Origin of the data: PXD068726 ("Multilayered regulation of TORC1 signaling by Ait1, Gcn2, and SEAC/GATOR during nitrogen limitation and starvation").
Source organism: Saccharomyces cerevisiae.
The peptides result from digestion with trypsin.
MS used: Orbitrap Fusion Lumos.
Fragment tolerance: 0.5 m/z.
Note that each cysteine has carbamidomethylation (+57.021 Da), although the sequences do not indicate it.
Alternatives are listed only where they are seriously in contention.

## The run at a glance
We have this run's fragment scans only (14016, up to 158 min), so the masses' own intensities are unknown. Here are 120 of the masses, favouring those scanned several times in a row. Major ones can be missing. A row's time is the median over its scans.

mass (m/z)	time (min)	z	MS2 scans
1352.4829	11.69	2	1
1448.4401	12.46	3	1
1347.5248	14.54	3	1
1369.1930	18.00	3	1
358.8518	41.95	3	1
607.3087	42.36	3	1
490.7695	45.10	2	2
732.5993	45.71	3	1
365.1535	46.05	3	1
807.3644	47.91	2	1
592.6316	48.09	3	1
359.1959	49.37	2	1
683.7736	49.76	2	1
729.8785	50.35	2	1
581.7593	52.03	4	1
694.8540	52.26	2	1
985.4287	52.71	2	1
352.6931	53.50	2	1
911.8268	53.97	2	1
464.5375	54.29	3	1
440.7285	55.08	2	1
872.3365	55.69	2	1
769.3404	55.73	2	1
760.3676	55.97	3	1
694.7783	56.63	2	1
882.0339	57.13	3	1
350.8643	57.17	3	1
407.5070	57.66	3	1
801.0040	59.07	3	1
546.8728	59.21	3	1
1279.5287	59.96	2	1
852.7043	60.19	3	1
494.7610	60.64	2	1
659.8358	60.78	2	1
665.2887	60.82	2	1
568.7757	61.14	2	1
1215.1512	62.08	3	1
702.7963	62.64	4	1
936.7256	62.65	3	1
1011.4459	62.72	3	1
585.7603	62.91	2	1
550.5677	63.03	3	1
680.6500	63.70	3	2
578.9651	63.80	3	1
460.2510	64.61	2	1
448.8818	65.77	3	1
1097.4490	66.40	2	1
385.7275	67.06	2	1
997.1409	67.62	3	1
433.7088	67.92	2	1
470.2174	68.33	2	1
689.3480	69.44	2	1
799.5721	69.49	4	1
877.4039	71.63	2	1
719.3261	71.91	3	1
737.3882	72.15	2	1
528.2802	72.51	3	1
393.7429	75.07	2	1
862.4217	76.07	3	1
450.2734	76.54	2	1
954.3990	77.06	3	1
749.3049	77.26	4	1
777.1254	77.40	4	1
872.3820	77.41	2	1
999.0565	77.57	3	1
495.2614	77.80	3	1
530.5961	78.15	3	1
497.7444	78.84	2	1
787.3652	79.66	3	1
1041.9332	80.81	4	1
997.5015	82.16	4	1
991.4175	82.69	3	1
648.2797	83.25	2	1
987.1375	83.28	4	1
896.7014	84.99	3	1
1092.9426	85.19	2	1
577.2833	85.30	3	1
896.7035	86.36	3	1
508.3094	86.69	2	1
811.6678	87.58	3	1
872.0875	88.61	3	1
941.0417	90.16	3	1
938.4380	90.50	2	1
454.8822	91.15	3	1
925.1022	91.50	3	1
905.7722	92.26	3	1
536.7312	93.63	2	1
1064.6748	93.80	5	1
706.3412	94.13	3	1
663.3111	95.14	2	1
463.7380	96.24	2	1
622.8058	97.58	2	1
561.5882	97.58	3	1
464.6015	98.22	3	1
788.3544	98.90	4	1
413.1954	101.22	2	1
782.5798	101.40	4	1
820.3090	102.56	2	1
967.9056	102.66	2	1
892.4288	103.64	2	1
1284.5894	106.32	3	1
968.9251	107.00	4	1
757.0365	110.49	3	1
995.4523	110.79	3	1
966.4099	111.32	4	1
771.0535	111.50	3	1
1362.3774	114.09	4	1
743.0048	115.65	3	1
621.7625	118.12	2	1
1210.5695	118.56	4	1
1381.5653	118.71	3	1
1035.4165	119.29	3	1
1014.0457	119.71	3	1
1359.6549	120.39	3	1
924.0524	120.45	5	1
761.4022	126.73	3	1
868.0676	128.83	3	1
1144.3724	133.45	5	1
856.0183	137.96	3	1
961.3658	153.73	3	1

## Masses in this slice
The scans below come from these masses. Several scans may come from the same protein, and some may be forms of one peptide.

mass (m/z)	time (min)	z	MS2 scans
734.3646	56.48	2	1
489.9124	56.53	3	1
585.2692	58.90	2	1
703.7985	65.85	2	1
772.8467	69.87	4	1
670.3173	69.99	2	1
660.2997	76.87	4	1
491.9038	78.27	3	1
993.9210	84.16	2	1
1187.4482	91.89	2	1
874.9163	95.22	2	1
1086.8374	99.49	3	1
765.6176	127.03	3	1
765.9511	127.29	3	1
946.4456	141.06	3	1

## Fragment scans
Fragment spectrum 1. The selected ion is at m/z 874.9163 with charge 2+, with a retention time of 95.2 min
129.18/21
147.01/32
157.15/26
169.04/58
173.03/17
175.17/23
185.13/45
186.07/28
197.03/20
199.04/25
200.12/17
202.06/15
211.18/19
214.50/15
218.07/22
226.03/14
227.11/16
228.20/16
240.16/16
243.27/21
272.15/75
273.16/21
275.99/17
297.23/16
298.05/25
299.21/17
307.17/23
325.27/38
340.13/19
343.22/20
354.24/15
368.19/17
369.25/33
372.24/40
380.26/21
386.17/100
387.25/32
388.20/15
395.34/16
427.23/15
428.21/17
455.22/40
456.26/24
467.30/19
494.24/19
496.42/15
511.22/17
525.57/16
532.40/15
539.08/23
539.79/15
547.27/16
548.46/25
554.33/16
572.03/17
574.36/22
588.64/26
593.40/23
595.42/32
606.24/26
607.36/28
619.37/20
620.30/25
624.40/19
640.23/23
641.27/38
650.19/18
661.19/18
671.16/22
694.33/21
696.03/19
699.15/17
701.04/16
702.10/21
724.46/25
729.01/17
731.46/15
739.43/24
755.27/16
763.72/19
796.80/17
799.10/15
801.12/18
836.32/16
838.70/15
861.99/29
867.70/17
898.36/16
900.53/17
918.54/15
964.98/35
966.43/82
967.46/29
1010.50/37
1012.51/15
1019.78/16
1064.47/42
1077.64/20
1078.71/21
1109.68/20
Fragment assignments: y1 +K at 147.01; y3 +PQ at 372.24; y6 +SVT(ph) at 739.43; y8 +DL at 967.46; y9 +P at 1064.47; b2 +GD at 173.03; b10 at 1010.50; y3-18 at 354.24; y4-98 at 455.22; y5-98 at 554.33; y9-98 at 966.43; b4-18 at 343.22
Ranked matches: {"GDSTPVQPDLSVT(ph)PQK": "strong"}

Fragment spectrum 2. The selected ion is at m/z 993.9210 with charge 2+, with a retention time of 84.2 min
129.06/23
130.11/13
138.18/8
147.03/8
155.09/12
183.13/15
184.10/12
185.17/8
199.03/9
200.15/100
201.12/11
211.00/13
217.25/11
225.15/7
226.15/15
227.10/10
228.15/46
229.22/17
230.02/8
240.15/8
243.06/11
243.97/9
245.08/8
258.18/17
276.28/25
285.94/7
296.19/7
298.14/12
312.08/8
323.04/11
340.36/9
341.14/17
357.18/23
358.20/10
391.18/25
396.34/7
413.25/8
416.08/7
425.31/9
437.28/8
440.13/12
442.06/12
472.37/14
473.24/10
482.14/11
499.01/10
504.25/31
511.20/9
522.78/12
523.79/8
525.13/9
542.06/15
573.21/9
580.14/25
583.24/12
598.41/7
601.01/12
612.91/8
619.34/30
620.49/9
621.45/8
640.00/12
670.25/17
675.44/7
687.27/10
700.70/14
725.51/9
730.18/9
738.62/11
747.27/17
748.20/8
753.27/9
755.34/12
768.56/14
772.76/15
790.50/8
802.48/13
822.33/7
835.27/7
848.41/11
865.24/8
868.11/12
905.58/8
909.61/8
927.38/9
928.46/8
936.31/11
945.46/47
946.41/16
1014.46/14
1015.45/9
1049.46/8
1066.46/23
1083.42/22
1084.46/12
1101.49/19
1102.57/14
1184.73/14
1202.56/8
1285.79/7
Fragment assignments: y1 +K at 147.03; y2 +E at 276.28; y3 +D at 391.18; y4 +L at 504.25; y5 +D at 619.34; y6 +Q at 747.27; y7 +T at 848.41; y8 +P at 945.46; b2 +NL at 228.15; b3 +E at 357.18; b6 +NDT at 687.27; y1-18 at 129.06; y2-18 at 258.18; y9-98 at 1014.46; y10-98 at 1101.49; y11-98 at 1202.56; b6-17 at 670.25; a2 at 200.15; y5 13C at 620.49; y6 13C at 748.20; y8 13C at 946.41; y9-98 13C at 1015.45; y10-98 13C at 1102.57
Ranked matches: {"NLENDTTSS(ph)PTQDLDEK": "moderate", "NLENDTTS(ph)SPTQDLDEK": "very weak", "NLENDTT(ph)SSPTQDLDEK": "very weak"}
The fragments leave the site open.

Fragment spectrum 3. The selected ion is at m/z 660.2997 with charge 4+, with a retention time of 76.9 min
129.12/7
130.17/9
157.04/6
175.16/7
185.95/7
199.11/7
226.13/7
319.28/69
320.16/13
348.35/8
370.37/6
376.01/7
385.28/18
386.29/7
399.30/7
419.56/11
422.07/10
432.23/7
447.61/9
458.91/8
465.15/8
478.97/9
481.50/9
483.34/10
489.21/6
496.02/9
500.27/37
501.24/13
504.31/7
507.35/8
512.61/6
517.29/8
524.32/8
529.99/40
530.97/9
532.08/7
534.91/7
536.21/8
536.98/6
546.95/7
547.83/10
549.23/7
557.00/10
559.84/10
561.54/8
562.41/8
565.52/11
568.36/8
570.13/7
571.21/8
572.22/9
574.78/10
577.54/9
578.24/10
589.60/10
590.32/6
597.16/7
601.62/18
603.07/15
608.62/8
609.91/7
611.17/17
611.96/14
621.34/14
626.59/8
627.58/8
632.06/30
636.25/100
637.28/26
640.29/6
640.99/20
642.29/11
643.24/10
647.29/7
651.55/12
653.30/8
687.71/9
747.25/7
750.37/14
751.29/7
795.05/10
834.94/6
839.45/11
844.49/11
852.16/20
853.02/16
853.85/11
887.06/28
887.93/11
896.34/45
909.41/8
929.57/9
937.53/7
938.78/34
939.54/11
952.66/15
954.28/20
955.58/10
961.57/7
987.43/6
Fragment assignments: y1 +R at 175.16; y3 +LP at 385.28; y4 +D at 500.27; y5 +H at 637.28; y5(2+) at 319.28; y6 +I at 750.37; y11(2+) at 651.55; y13(3+) +ER at 529.99; b7-98 at 839.45; b13-98(2+) at 795.05; b15-98(2+) at 896.34; a1 at 129.12; b16-98(2+) or y8 at 952.66; precursor-98(4+) at 636.25; y4 13C at 501.24; y6 13C at 751.29
Ranked matches: {"RQIT(ph)NEDDERYGEDSIHDLPR": "strong"}

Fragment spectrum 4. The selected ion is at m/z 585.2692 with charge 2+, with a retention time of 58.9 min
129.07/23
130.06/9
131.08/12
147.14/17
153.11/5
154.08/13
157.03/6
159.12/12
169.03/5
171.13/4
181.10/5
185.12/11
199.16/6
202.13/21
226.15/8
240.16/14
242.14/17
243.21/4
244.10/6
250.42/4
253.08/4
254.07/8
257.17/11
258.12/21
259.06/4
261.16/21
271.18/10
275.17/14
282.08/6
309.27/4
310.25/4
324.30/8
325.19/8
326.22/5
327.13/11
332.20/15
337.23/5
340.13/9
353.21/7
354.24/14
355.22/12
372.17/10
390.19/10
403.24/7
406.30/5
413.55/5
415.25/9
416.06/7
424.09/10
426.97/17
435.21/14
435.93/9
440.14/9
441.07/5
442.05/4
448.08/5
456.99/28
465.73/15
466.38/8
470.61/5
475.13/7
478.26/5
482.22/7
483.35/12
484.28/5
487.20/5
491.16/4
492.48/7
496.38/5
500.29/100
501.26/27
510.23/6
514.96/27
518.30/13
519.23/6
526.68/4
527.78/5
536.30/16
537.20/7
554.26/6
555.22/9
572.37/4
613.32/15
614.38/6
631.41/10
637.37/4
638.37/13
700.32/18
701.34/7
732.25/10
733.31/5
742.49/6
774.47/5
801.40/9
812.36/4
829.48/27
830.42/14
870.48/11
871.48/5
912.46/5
Fragment assignments: y1 +K at 147.14; y2 +N at 261.16; y3 +A at 332.20; y4 +A at 403.24; y5 +P at 500.29; y6 +L at 613.32; y7 +S at 700.32; y8 +T at 801.40; b2 +SN at 202.13; y1-18 at 129.07; y2-17 at 244.10; y9-98 at 870.48; y9-98(2+) at 435.93; b2-17 at 185.12; b3-98 at 271.18; b4-98 at 372.17; b6-98 at 572.37; precursor-98(2+) at 536.30; y5 13C at 501.26; y6 13C at 614.38; y7 13C at 701.34; y9-98 13C at 871.48
Ranked matches: {"SNS(ph)TSLPAANK": "moderate", "SNST(ph)SLPAANK": "very weak", "SNSTS(ph)LPAANK": "very weak", "S(ph)NSTSLPAANK": "very weak"}
The fragments leave the site open.

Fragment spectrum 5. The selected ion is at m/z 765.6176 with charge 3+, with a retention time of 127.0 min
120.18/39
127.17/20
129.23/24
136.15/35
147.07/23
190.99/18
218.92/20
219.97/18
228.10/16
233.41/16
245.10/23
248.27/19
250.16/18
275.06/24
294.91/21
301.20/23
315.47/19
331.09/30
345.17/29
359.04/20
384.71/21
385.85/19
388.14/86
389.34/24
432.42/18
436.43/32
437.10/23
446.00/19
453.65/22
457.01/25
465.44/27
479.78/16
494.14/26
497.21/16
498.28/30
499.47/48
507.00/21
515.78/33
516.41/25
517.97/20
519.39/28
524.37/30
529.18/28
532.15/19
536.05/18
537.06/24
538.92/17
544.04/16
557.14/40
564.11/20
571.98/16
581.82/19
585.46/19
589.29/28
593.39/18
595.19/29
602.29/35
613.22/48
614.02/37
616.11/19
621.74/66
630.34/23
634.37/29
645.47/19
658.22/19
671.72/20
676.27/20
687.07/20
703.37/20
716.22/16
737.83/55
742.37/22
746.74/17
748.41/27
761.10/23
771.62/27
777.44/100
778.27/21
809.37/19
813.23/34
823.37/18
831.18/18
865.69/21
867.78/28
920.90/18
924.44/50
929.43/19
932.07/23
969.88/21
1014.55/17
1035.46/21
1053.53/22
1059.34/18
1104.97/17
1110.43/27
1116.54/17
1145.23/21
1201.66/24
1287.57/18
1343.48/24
Fragment assignments: y1 +K at 147.07; y3 +PS at 331.09; y4 +G at 388.14; y6 +NQ at 630.34; y7 +F at 777.44; y8 +F at 924.44; b5 at 616.11; y9-17 at 1035.46; b10-98 at 1145.23; b10-18(2+) or y6-17 at 613.22; F immonium at 120.18; y7 13C at 778.27
Ranked matches: {"FADS(ph)DS(ph)EDESQFFNQGPSK": "weak", "FADS(ph)DSEDES(ph)QFFNQGPSK": "very weak", "FADSDS(ph)EDES(ph)QFFNQGPSK": "very weak"}
The fragments leave the site open.

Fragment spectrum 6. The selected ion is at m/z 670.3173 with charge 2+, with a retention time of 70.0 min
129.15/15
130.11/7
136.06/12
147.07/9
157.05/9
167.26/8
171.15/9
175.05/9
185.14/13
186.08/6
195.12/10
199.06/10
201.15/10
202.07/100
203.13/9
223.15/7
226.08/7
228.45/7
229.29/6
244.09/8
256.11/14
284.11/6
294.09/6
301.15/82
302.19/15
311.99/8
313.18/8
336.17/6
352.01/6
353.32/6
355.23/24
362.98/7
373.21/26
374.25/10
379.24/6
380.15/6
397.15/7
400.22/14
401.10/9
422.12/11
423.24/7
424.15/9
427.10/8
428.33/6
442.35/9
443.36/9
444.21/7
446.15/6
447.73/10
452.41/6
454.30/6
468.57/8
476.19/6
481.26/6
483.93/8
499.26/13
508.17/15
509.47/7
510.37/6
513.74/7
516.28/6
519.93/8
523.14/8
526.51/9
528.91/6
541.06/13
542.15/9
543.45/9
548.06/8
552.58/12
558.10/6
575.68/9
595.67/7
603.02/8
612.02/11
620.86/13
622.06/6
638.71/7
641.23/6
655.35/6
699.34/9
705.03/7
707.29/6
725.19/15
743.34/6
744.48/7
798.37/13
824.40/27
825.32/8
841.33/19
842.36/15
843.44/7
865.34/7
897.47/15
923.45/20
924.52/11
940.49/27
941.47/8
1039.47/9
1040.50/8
Fragment assignments: y1 +K at 147.07; y3 +PE at 373.21; y5 +TS(ph) at 641.23; y7 +AE at 841.33; y8 +V at 940.49; y9 +V at 1039.47; b2 +SN at 202.07; b3 +V at 301.15; b4 +V at 400.22; b5 +V at 499.26; b7 +AE at 699.34; y1-18 at 129.15; y3-18 at 355.23; y4-17 at 523.14; y7-98 at 743.34; b2-17 at 185.14; b3-17 at 284.11; b5-18 at 481.26
Ranked matches: {"SNVVVAETS(ph)PEK": "strong", "SNVVVAET(ph)SPEK": "very weak"}
The fragments leave the site open.

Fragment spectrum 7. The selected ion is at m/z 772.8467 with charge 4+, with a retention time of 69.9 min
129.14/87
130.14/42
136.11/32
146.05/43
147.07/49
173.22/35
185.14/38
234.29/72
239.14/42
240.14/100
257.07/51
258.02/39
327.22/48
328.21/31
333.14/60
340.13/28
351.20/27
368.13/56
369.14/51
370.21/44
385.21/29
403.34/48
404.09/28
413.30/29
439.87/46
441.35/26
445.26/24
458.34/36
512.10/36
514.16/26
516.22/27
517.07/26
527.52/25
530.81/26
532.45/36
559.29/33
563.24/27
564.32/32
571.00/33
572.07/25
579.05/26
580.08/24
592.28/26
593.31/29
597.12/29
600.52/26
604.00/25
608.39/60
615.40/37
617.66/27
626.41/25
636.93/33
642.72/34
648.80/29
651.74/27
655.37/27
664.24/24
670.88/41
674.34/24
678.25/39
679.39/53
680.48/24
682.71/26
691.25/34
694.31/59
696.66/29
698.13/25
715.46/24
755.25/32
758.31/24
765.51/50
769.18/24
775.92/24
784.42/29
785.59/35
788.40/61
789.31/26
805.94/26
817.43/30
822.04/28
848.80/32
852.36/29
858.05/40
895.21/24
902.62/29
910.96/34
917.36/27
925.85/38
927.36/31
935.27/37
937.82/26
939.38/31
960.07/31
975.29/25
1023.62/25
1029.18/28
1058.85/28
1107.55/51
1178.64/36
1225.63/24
Fragment assignments: y1 +K at 147.07; y3 +VS at 333.14; y5 +DD at 563.24; y6 +D at 678.25; y9 +DWQ at 1107.55; b2 +QQ at 257.07; b3 +Q at 385.21; b6 +QQN at 755.25; b15(2+) at 935.27; b7-18 at 852.36; Y immonium at 136.11
Ranked matches: {"QQQQQNDYNQNRGEHIDWQDDDVSK": "very strong"}

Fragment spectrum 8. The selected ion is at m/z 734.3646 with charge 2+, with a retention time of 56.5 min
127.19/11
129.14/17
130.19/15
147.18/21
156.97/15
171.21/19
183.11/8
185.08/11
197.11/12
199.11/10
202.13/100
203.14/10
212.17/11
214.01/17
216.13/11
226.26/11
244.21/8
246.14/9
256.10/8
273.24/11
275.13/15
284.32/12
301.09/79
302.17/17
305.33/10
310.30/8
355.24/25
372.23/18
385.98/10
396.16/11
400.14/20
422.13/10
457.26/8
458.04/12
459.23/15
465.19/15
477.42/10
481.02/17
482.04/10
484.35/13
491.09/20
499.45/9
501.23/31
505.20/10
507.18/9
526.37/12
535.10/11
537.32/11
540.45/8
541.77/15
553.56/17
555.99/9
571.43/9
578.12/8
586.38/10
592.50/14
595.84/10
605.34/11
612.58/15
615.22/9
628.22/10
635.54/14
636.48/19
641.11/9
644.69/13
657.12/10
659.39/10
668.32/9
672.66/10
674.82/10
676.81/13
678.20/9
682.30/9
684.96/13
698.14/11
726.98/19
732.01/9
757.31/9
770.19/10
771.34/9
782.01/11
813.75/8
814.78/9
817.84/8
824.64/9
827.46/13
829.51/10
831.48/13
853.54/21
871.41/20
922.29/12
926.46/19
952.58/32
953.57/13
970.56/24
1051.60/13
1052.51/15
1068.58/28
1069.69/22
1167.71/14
Against scan 6, the neutral mass is about 128.09 Da heavier. Recurring here: scan 6's b2, b3, b4, b5 and y1. Moved by the same mass: scan 6's y3 to 501.23 (y4 here), y8 to 1068.58 (y9 here), y9 to 1167.71 (y10 here).
Fragment assignments: y1 +K at 147.18; y2 +K at 275.13; y4 +PE at 501.23; y5 +S(ph) at 668.32; y9 at 1068.58; y10 +V at 1167.71; b2 +SN at 202.13; b3 +V at 301.09; b4 +V at 400.14; b5 +V at 499.45; y1-18 at 129.14; y8-98 at 871.41; y9-98 at 970.56; b2-17 at 185.08; a3 at 273.24; a4 at 372.23
Ranked matches: {"SNVVVAETS(ph)PEKK": "strong"}

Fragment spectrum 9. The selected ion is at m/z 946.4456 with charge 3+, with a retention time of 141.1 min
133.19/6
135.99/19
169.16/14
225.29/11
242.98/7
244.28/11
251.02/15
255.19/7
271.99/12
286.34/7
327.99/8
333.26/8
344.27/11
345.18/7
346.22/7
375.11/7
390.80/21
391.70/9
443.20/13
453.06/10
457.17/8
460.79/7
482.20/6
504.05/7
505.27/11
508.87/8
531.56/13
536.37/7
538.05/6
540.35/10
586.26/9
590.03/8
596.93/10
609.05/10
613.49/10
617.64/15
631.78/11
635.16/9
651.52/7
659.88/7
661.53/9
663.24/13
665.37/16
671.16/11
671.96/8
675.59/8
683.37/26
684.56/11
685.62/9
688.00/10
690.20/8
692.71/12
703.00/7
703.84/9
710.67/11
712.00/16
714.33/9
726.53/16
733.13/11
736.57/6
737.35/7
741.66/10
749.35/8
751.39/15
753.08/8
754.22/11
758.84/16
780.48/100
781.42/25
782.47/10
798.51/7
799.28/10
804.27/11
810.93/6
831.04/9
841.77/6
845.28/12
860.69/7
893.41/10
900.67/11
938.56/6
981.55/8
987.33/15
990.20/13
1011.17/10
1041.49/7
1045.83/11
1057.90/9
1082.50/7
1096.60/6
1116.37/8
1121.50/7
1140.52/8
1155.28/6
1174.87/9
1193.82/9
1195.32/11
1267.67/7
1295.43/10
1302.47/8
Fragment assignments: y2 +PR at 271.99; y4(2+) +TN at 244.28; y5 +V at 586.26; y6 +P at 683.37; y7 +P at 780.48; y8 +I at 893.41; y10(2+) +DA at 540.35; b3 +IDD at 344.27; b4 +L at 457.17; b6 +VG at 613.49; y2-17 at 255.19; y6-18 at 665.37; Y immonium at 135.99; y6 13C at 684.56; y7 13C at 781.42
Ranked matches: {"IDDLVGS(ph)PGSTDYLEDDAIPPVTNPR selected as M+1": "moderate", "IDDLVGSPGS(ph)TDYLEDDAIPPVTNPR selected as M+1": "very weak", "IDDLVGSPGST(ph)DYLEDDAIPPVTNPR selected as M+1": "very weak", "IDDLVGSPGSTDY(ph)LEDDAIPPVTNPR selected as M+1": "very weak"}
The fragments leave the site open.

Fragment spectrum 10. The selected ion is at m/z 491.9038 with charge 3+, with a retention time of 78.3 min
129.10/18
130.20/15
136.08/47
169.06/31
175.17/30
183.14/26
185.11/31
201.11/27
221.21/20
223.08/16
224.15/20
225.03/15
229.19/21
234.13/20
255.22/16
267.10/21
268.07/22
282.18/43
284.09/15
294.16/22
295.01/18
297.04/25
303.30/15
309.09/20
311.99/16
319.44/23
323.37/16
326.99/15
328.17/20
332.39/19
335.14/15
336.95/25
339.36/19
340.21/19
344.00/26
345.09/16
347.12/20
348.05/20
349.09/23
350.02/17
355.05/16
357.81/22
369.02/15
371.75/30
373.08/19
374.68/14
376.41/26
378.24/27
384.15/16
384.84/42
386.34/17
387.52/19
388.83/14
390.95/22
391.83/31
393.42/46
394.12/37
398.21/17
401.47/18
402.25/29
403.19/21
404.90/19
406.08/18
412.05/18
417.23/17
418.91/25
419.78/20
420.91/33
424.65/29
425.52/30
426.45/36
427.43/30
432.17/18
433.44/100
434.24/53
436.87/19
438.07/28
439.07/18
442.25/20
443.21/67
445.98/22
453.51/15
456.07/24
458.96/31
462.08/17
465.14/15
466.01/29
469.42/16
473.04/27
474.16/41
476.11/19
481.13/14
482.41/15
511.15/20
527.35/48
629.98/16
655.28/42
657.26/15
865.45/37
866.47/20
Fragment assignments: y1 +R at 175.17; y3 +HN at 426.45; y4 +T at 527.35; y5 +Q at 655.28; y6(2+) +L at 384.84; y7 +P at 865.45; y7(2+) at 433.44; b2 +NS(ph) at 282.18; b8(2+) at 474.16; b8-98(2+) at 425.52; precursor-98(3+) at 458.96; y7 13C at 866.47
Ranked matches: {"NS(ph)VDIPLQTHNR": "very strong"}

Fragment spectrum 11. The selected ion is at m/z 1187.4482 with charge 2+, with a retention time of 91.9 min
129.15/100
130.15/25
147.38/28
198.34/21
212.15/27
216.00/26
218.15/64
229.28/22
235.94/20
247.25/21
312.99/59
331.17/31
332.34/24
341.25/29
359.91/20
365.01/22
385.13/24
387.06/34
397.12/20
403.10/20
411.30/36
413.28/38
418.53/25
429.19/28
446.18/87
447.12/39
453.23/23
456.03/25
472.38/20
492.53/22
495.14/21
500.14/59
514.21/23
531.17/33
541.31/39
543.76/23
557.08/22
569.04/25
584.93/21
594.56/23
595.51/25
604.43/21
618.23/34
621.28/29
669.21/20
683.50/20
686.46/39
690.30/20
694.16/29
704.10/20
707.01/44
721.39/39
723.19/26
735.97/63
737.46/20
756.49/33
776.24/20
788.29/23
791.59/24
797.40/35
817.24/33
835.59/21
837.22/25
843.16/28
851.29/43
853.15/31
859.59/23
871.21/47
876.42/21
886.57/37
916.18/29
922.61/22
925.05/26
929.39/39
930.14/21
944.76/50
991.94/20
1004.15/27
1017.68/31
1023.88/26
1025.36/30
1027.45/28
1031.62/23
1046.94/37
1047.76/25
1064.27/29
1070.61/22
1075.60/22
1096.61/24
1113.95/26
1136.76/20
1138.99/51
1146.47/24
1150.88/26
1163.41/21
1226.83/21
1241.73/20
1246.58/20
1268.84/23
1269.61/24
Fragment assignments: y2 +AK at 218.15; y5 +ECN at 621.28; y7 +DD at 851.29; y9 +NT(ph) at 1146.47; b2 +SK at 216.00; b3 +D at 331.17; b4 +D at 446.18; b7 +IYD at 837.22; y1-18 at 129.15; y10-98 at 1163.41; b4-17 at 429.19; b5-18 at 541.31
Ranked matches: {"SKDDIYDFEDNT(ph)DDECNAK": "strong", "SKDDIY(ph)DFEDNTDDECNAK": "very weak"}
The fragments leave the site open.

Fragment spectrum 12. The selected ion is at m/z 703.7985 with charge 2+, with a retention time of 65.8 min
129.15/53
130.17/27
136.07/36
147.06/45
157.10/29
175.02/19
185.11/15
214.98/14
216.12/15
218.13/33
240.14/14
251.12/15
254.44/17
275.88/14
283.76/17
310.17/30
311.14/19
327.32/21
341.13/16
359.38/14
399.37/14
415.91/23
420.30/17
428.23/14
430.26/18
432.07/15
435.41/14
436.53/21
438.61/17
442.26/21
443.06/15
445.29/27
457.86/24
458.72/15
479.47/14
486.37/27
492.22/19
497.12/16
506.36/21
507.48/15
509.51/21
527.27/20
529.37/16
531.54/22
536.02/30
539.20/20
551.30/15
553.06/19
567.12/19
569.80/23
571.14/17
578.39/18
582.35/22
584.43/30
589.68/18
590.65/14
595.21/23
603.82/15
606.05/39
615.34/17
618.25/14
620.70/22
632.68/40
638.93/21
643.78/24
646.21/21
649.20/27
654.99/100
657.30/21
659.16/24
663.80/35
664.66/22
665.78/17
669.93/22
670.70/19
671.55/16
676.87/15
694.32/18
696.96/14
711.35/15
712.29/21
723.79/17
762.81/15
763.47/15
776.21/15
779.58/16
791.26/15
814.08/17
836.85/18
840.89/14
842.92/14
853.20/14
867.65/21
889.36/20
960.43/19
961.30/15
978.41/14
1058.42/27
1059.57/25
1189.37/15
Fragment assignments: y1 +K at 147.06; y2 +A at 218.13; y4 +AM at 420.30; b6 at 711.35; b9 +FEA at 1058.42; b10 +M at 1189.37; b2-98 at 240.14; b4-98 at 442.26; b8-98 at 889.36; b9-98 at 960.43; a1 at 129.15; a2 at 310.17; precursor-98(2+) at 654.99
Ranked matches: {"RT(ph)SDGNFEAMAK": "strong"}

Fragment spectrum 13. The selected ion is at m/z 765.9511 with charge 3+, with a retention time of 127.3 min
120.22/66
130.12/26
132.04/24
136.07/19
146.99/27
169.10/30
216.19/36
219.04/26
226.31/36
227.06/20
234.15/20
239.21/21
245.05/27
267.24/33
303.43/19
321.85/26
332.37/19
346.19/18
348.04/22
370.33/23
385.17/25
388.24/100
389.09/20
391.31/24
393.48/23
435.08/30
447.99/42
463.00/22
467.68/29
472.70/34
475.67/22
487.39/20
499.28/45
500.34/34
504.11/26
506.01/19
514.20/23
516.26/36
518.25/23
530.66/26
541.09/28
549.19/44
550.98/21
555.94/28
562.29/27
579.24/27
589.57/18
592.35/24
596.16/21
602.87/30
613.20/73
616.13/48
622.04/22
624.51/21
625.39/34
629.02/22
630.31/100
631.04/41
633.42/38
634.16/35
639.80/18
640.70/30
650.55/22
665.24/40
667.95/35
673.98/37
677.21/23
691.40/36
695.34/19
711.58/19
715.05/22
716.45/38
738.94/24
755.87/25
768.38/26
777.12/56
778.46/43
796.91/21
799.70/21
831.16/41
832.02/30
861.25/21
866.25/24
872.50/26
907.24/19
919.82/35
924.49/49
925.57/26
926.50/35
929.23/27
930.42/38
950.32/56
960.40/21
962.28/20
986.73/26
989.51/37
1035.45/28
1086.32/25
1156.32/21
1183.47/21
Fragment assignments: y1 +K at 146.99; y2 +S at 234.15; y4 +GP at 388.24; y5 +Q at 516.26; y6 +N at 630.31; y8 +FF at 924.49; y13(2+) at 796.91; b2 +FA at 219.04; b5 +DS(ph)D at 616.13; y1-17 at 130.12; y9-17 at 1035.45; b8-18 at 929.23; b11-18(2+) at 677.21; F immonium at 120.22; y4 13C at 389.09; y8 13C at 925.57
Ranked matches: {"FADS(ph)DSEDES(ph)QFFNQGPSK selected as M+1": "weak", "FADS(ph)DS(ph)EDESQFFNQGPSK selected as M+1": "very weak", "FADSDS(ph)EDES(ph)QFFNQGPSK selected as M+1": "very weak"}
The fragments leave the site open.

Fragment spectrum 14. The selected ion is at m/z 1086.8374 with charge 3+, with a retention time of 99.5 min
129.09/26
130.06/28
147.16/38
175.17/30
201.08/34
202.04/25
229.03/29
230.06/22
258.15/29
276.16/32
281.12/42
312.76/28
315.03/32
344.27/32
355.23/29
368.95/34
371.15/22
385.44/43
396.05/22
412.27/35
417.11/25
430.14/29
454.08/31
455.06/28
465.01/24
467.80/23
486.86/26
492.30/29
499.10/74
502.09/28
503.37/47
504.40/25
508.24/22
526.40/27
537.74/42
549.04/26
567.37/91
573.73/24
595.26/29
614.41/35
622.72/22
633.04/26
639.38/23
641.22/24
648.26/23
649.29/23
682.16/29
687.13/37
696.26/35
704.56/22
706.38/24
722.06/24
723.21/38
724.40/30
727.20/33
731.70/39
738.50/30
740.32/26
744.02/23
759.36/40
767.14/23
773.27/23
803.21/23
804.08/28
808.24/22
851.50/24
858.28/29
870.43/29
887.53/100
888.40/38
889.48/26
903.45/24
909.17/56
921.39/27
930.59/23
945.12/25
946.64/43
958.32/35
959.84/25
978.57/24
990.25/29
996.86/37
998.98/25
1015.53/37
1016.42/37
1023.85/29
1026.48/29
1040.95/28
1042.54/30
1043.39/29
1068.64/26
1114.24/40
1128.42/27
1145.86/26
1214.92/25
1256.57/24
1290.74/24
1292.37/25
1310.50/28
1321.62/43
Fragment assignments: y1 +K at 147.16; y2 +E at 276.16; y4 +NI at 503.37; y8 at 887.53; y9 +K at 1015.53; y14(2+) at 808.24; y15(2+) +S at 851.50; y17(2+) +VN at 958.32; y17(3+) at 639.38; b2 +LD at 229.03; b4 +NS at 430.14; b24(2+) at 1321.62; y1-18 at 129.09; y2-18 at 258.15; b4-18 at 412.27; a2 at 201.08; a3 at 315.03; y8 13C at 888.40
Ranked matches: {"LDNSNSS(ph)ESETVVNSENNLEKPSSLNIEK selected as M+1": "very weak", "LDNSNSSES(ph)ETVVNSENNLEKPSSLNIEK selected as M+1": "very weak", "LDNSNS(ph)SESETVVNSENNLEKPSSLNIEK selected as M+1": "very weak", "LDNSNSSESET(ph)VVNSENNLEKPSSLNIEK selected as M+1": "very weak"}
The fragments leave the site open.

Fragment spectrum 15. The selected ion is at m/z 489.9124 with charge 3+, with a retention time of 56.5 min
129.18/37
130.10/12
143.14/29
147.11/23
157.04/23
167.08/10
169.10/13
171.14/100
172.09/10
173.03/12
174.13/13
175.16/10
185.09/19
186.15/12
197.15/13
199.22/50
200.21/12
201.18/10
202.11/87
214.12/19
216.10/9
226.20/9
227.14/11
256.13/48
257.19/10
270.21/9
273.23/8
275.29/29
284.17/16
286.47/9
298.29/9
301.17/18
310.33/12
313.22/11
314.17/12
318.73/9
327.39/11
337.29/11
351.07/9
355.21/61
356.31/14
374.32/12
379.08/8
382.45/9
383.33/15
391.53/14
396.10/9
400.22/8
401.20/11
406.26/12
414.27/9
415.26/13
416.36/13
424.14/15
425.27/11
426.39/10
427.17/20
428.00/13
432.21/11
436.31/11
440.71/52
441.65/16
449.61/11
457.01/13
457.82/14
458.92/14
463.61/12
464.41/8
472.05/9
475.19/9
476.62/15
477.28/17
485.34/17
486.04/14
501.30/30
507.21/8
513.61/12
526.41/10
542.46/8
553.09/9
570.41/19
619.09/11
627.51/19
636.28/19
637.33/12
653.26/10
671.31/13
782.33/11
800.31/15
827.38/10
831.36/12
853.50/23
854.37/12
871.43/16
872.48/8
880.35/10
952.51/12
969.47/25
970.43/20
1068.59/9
Same neutral mass as scan 8, in a different charge state and at about the same time. The peaks in common include that scan's b2, b3, b4, y1, y2, y4 and y9.
Fragment assignments: y1 +K at 147.11; y2 +K at 275.29; y4 +PE at 501.30; y8 at 969.47; y8(2+) at 485.34; y9 +V at 1068.59; b2 +SN at 202.11; b3 +V at 301.17; b4 +V at 400.22; y1-18 at 129.18; y7-18(2+) at 440.71; b2-17 at 185.09; b3-17 at 284.17; a2 at 174.13; a3 at 273.23; b6 or y5-98 at 570.41
Ranked matches: {"SNVVVAETS(ph)PEKK": "moderate", "SNVVVAET(ph)SPEKK": "very weak"}
The fragments leave the site open.

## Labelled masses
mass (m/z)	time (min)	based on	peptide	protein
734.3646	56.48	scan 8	SNVVVAETS(ph)PEKK	NUP60
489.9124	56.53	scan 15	SNVVVAETS(ph)PEKK (site uncertain)	NUP60
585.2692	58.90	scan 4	SNS(ph)TSLPAANK (site uncertain)	EDC3
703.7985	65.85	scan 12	RT(ph)SDGNFEAMAK	GYP1
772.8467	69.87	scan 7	QQQQQNDYNQNRGEHIDWQDDDVSK	EDC3
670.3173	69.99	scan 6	SNVVVAETS(ph)PEK (site uncertain)	NUP60
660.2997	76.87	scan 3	RQIT(ph)NEDDERYGEDSIHDLPR	YPL077C
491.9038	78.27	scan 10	NS(ph)VDIPLQTHNR	YPL077C
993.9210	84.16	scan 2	NLENDTTSS(ph)PTQDLDEK (site uncertain)	SEG1
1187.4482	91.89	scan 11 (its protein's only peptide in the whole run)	SKDDIYDFEDNT(ph)DDECNAK (site uncertain)	GPB1 (rests on one peptide)
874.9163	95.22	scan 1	GDSTPVQPDLSVT(ph)PQK	NUP60
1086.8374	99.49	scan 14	LDNSNSS(ph)ESETVVNSENNLEKPSSLNIEK selected as M+1 (only a guess)	SEG1, if the peptide is right
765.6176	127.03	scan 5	FADS(ph)DS(ph)EDESQFFNQGPSK (site uncertain)	SEG1
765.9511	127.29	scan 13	FADS(ph)DSEDES(ph)QFFNQGPSK selected as M+1 (site uncertain)	SEG1
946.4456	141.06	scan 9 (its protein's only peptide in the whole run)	IDDLVGS(ph)PGSTDYLEDDAIPPVTNPR selected as M+1 (site uncertain)	GPB1 (rests on one peptide)

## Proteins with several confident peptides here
- Scans 1, 6, 8 and 15: 3 peptides of Nucleoporin NUP60 (NUP60, P39705). These scans cover residues 374-386 and 448-463 of its 539 residues.
- Scans 2, 5 and 13: 2 peptides of Eisosome protein SEG1 (SEG1, Q04279). These scans cover residues 442-458 and 813-831 of its 960 residues. Scan 14 may belong here too.
- Scans 3 and 10: 2 peptides of Uncharacterized protein YPL077C (YPL077C, Q02831). These scans cover residues 12-32 and 94-105 of its 240 residues.
- Scans 4 and 7: 2 peptides of Enhancer of mRNA-decapping protein 3 (EDC3, P39998). These scans cover residues 74-98 and 259-269 of its 551 residues.
- Scans 9 and 11: 2 peptides of Guanine nucleotide-binding protein subunit beta 1 (GPB1, Q08886). These scans cover residues 150-168 and 496-521 of its 897 residues.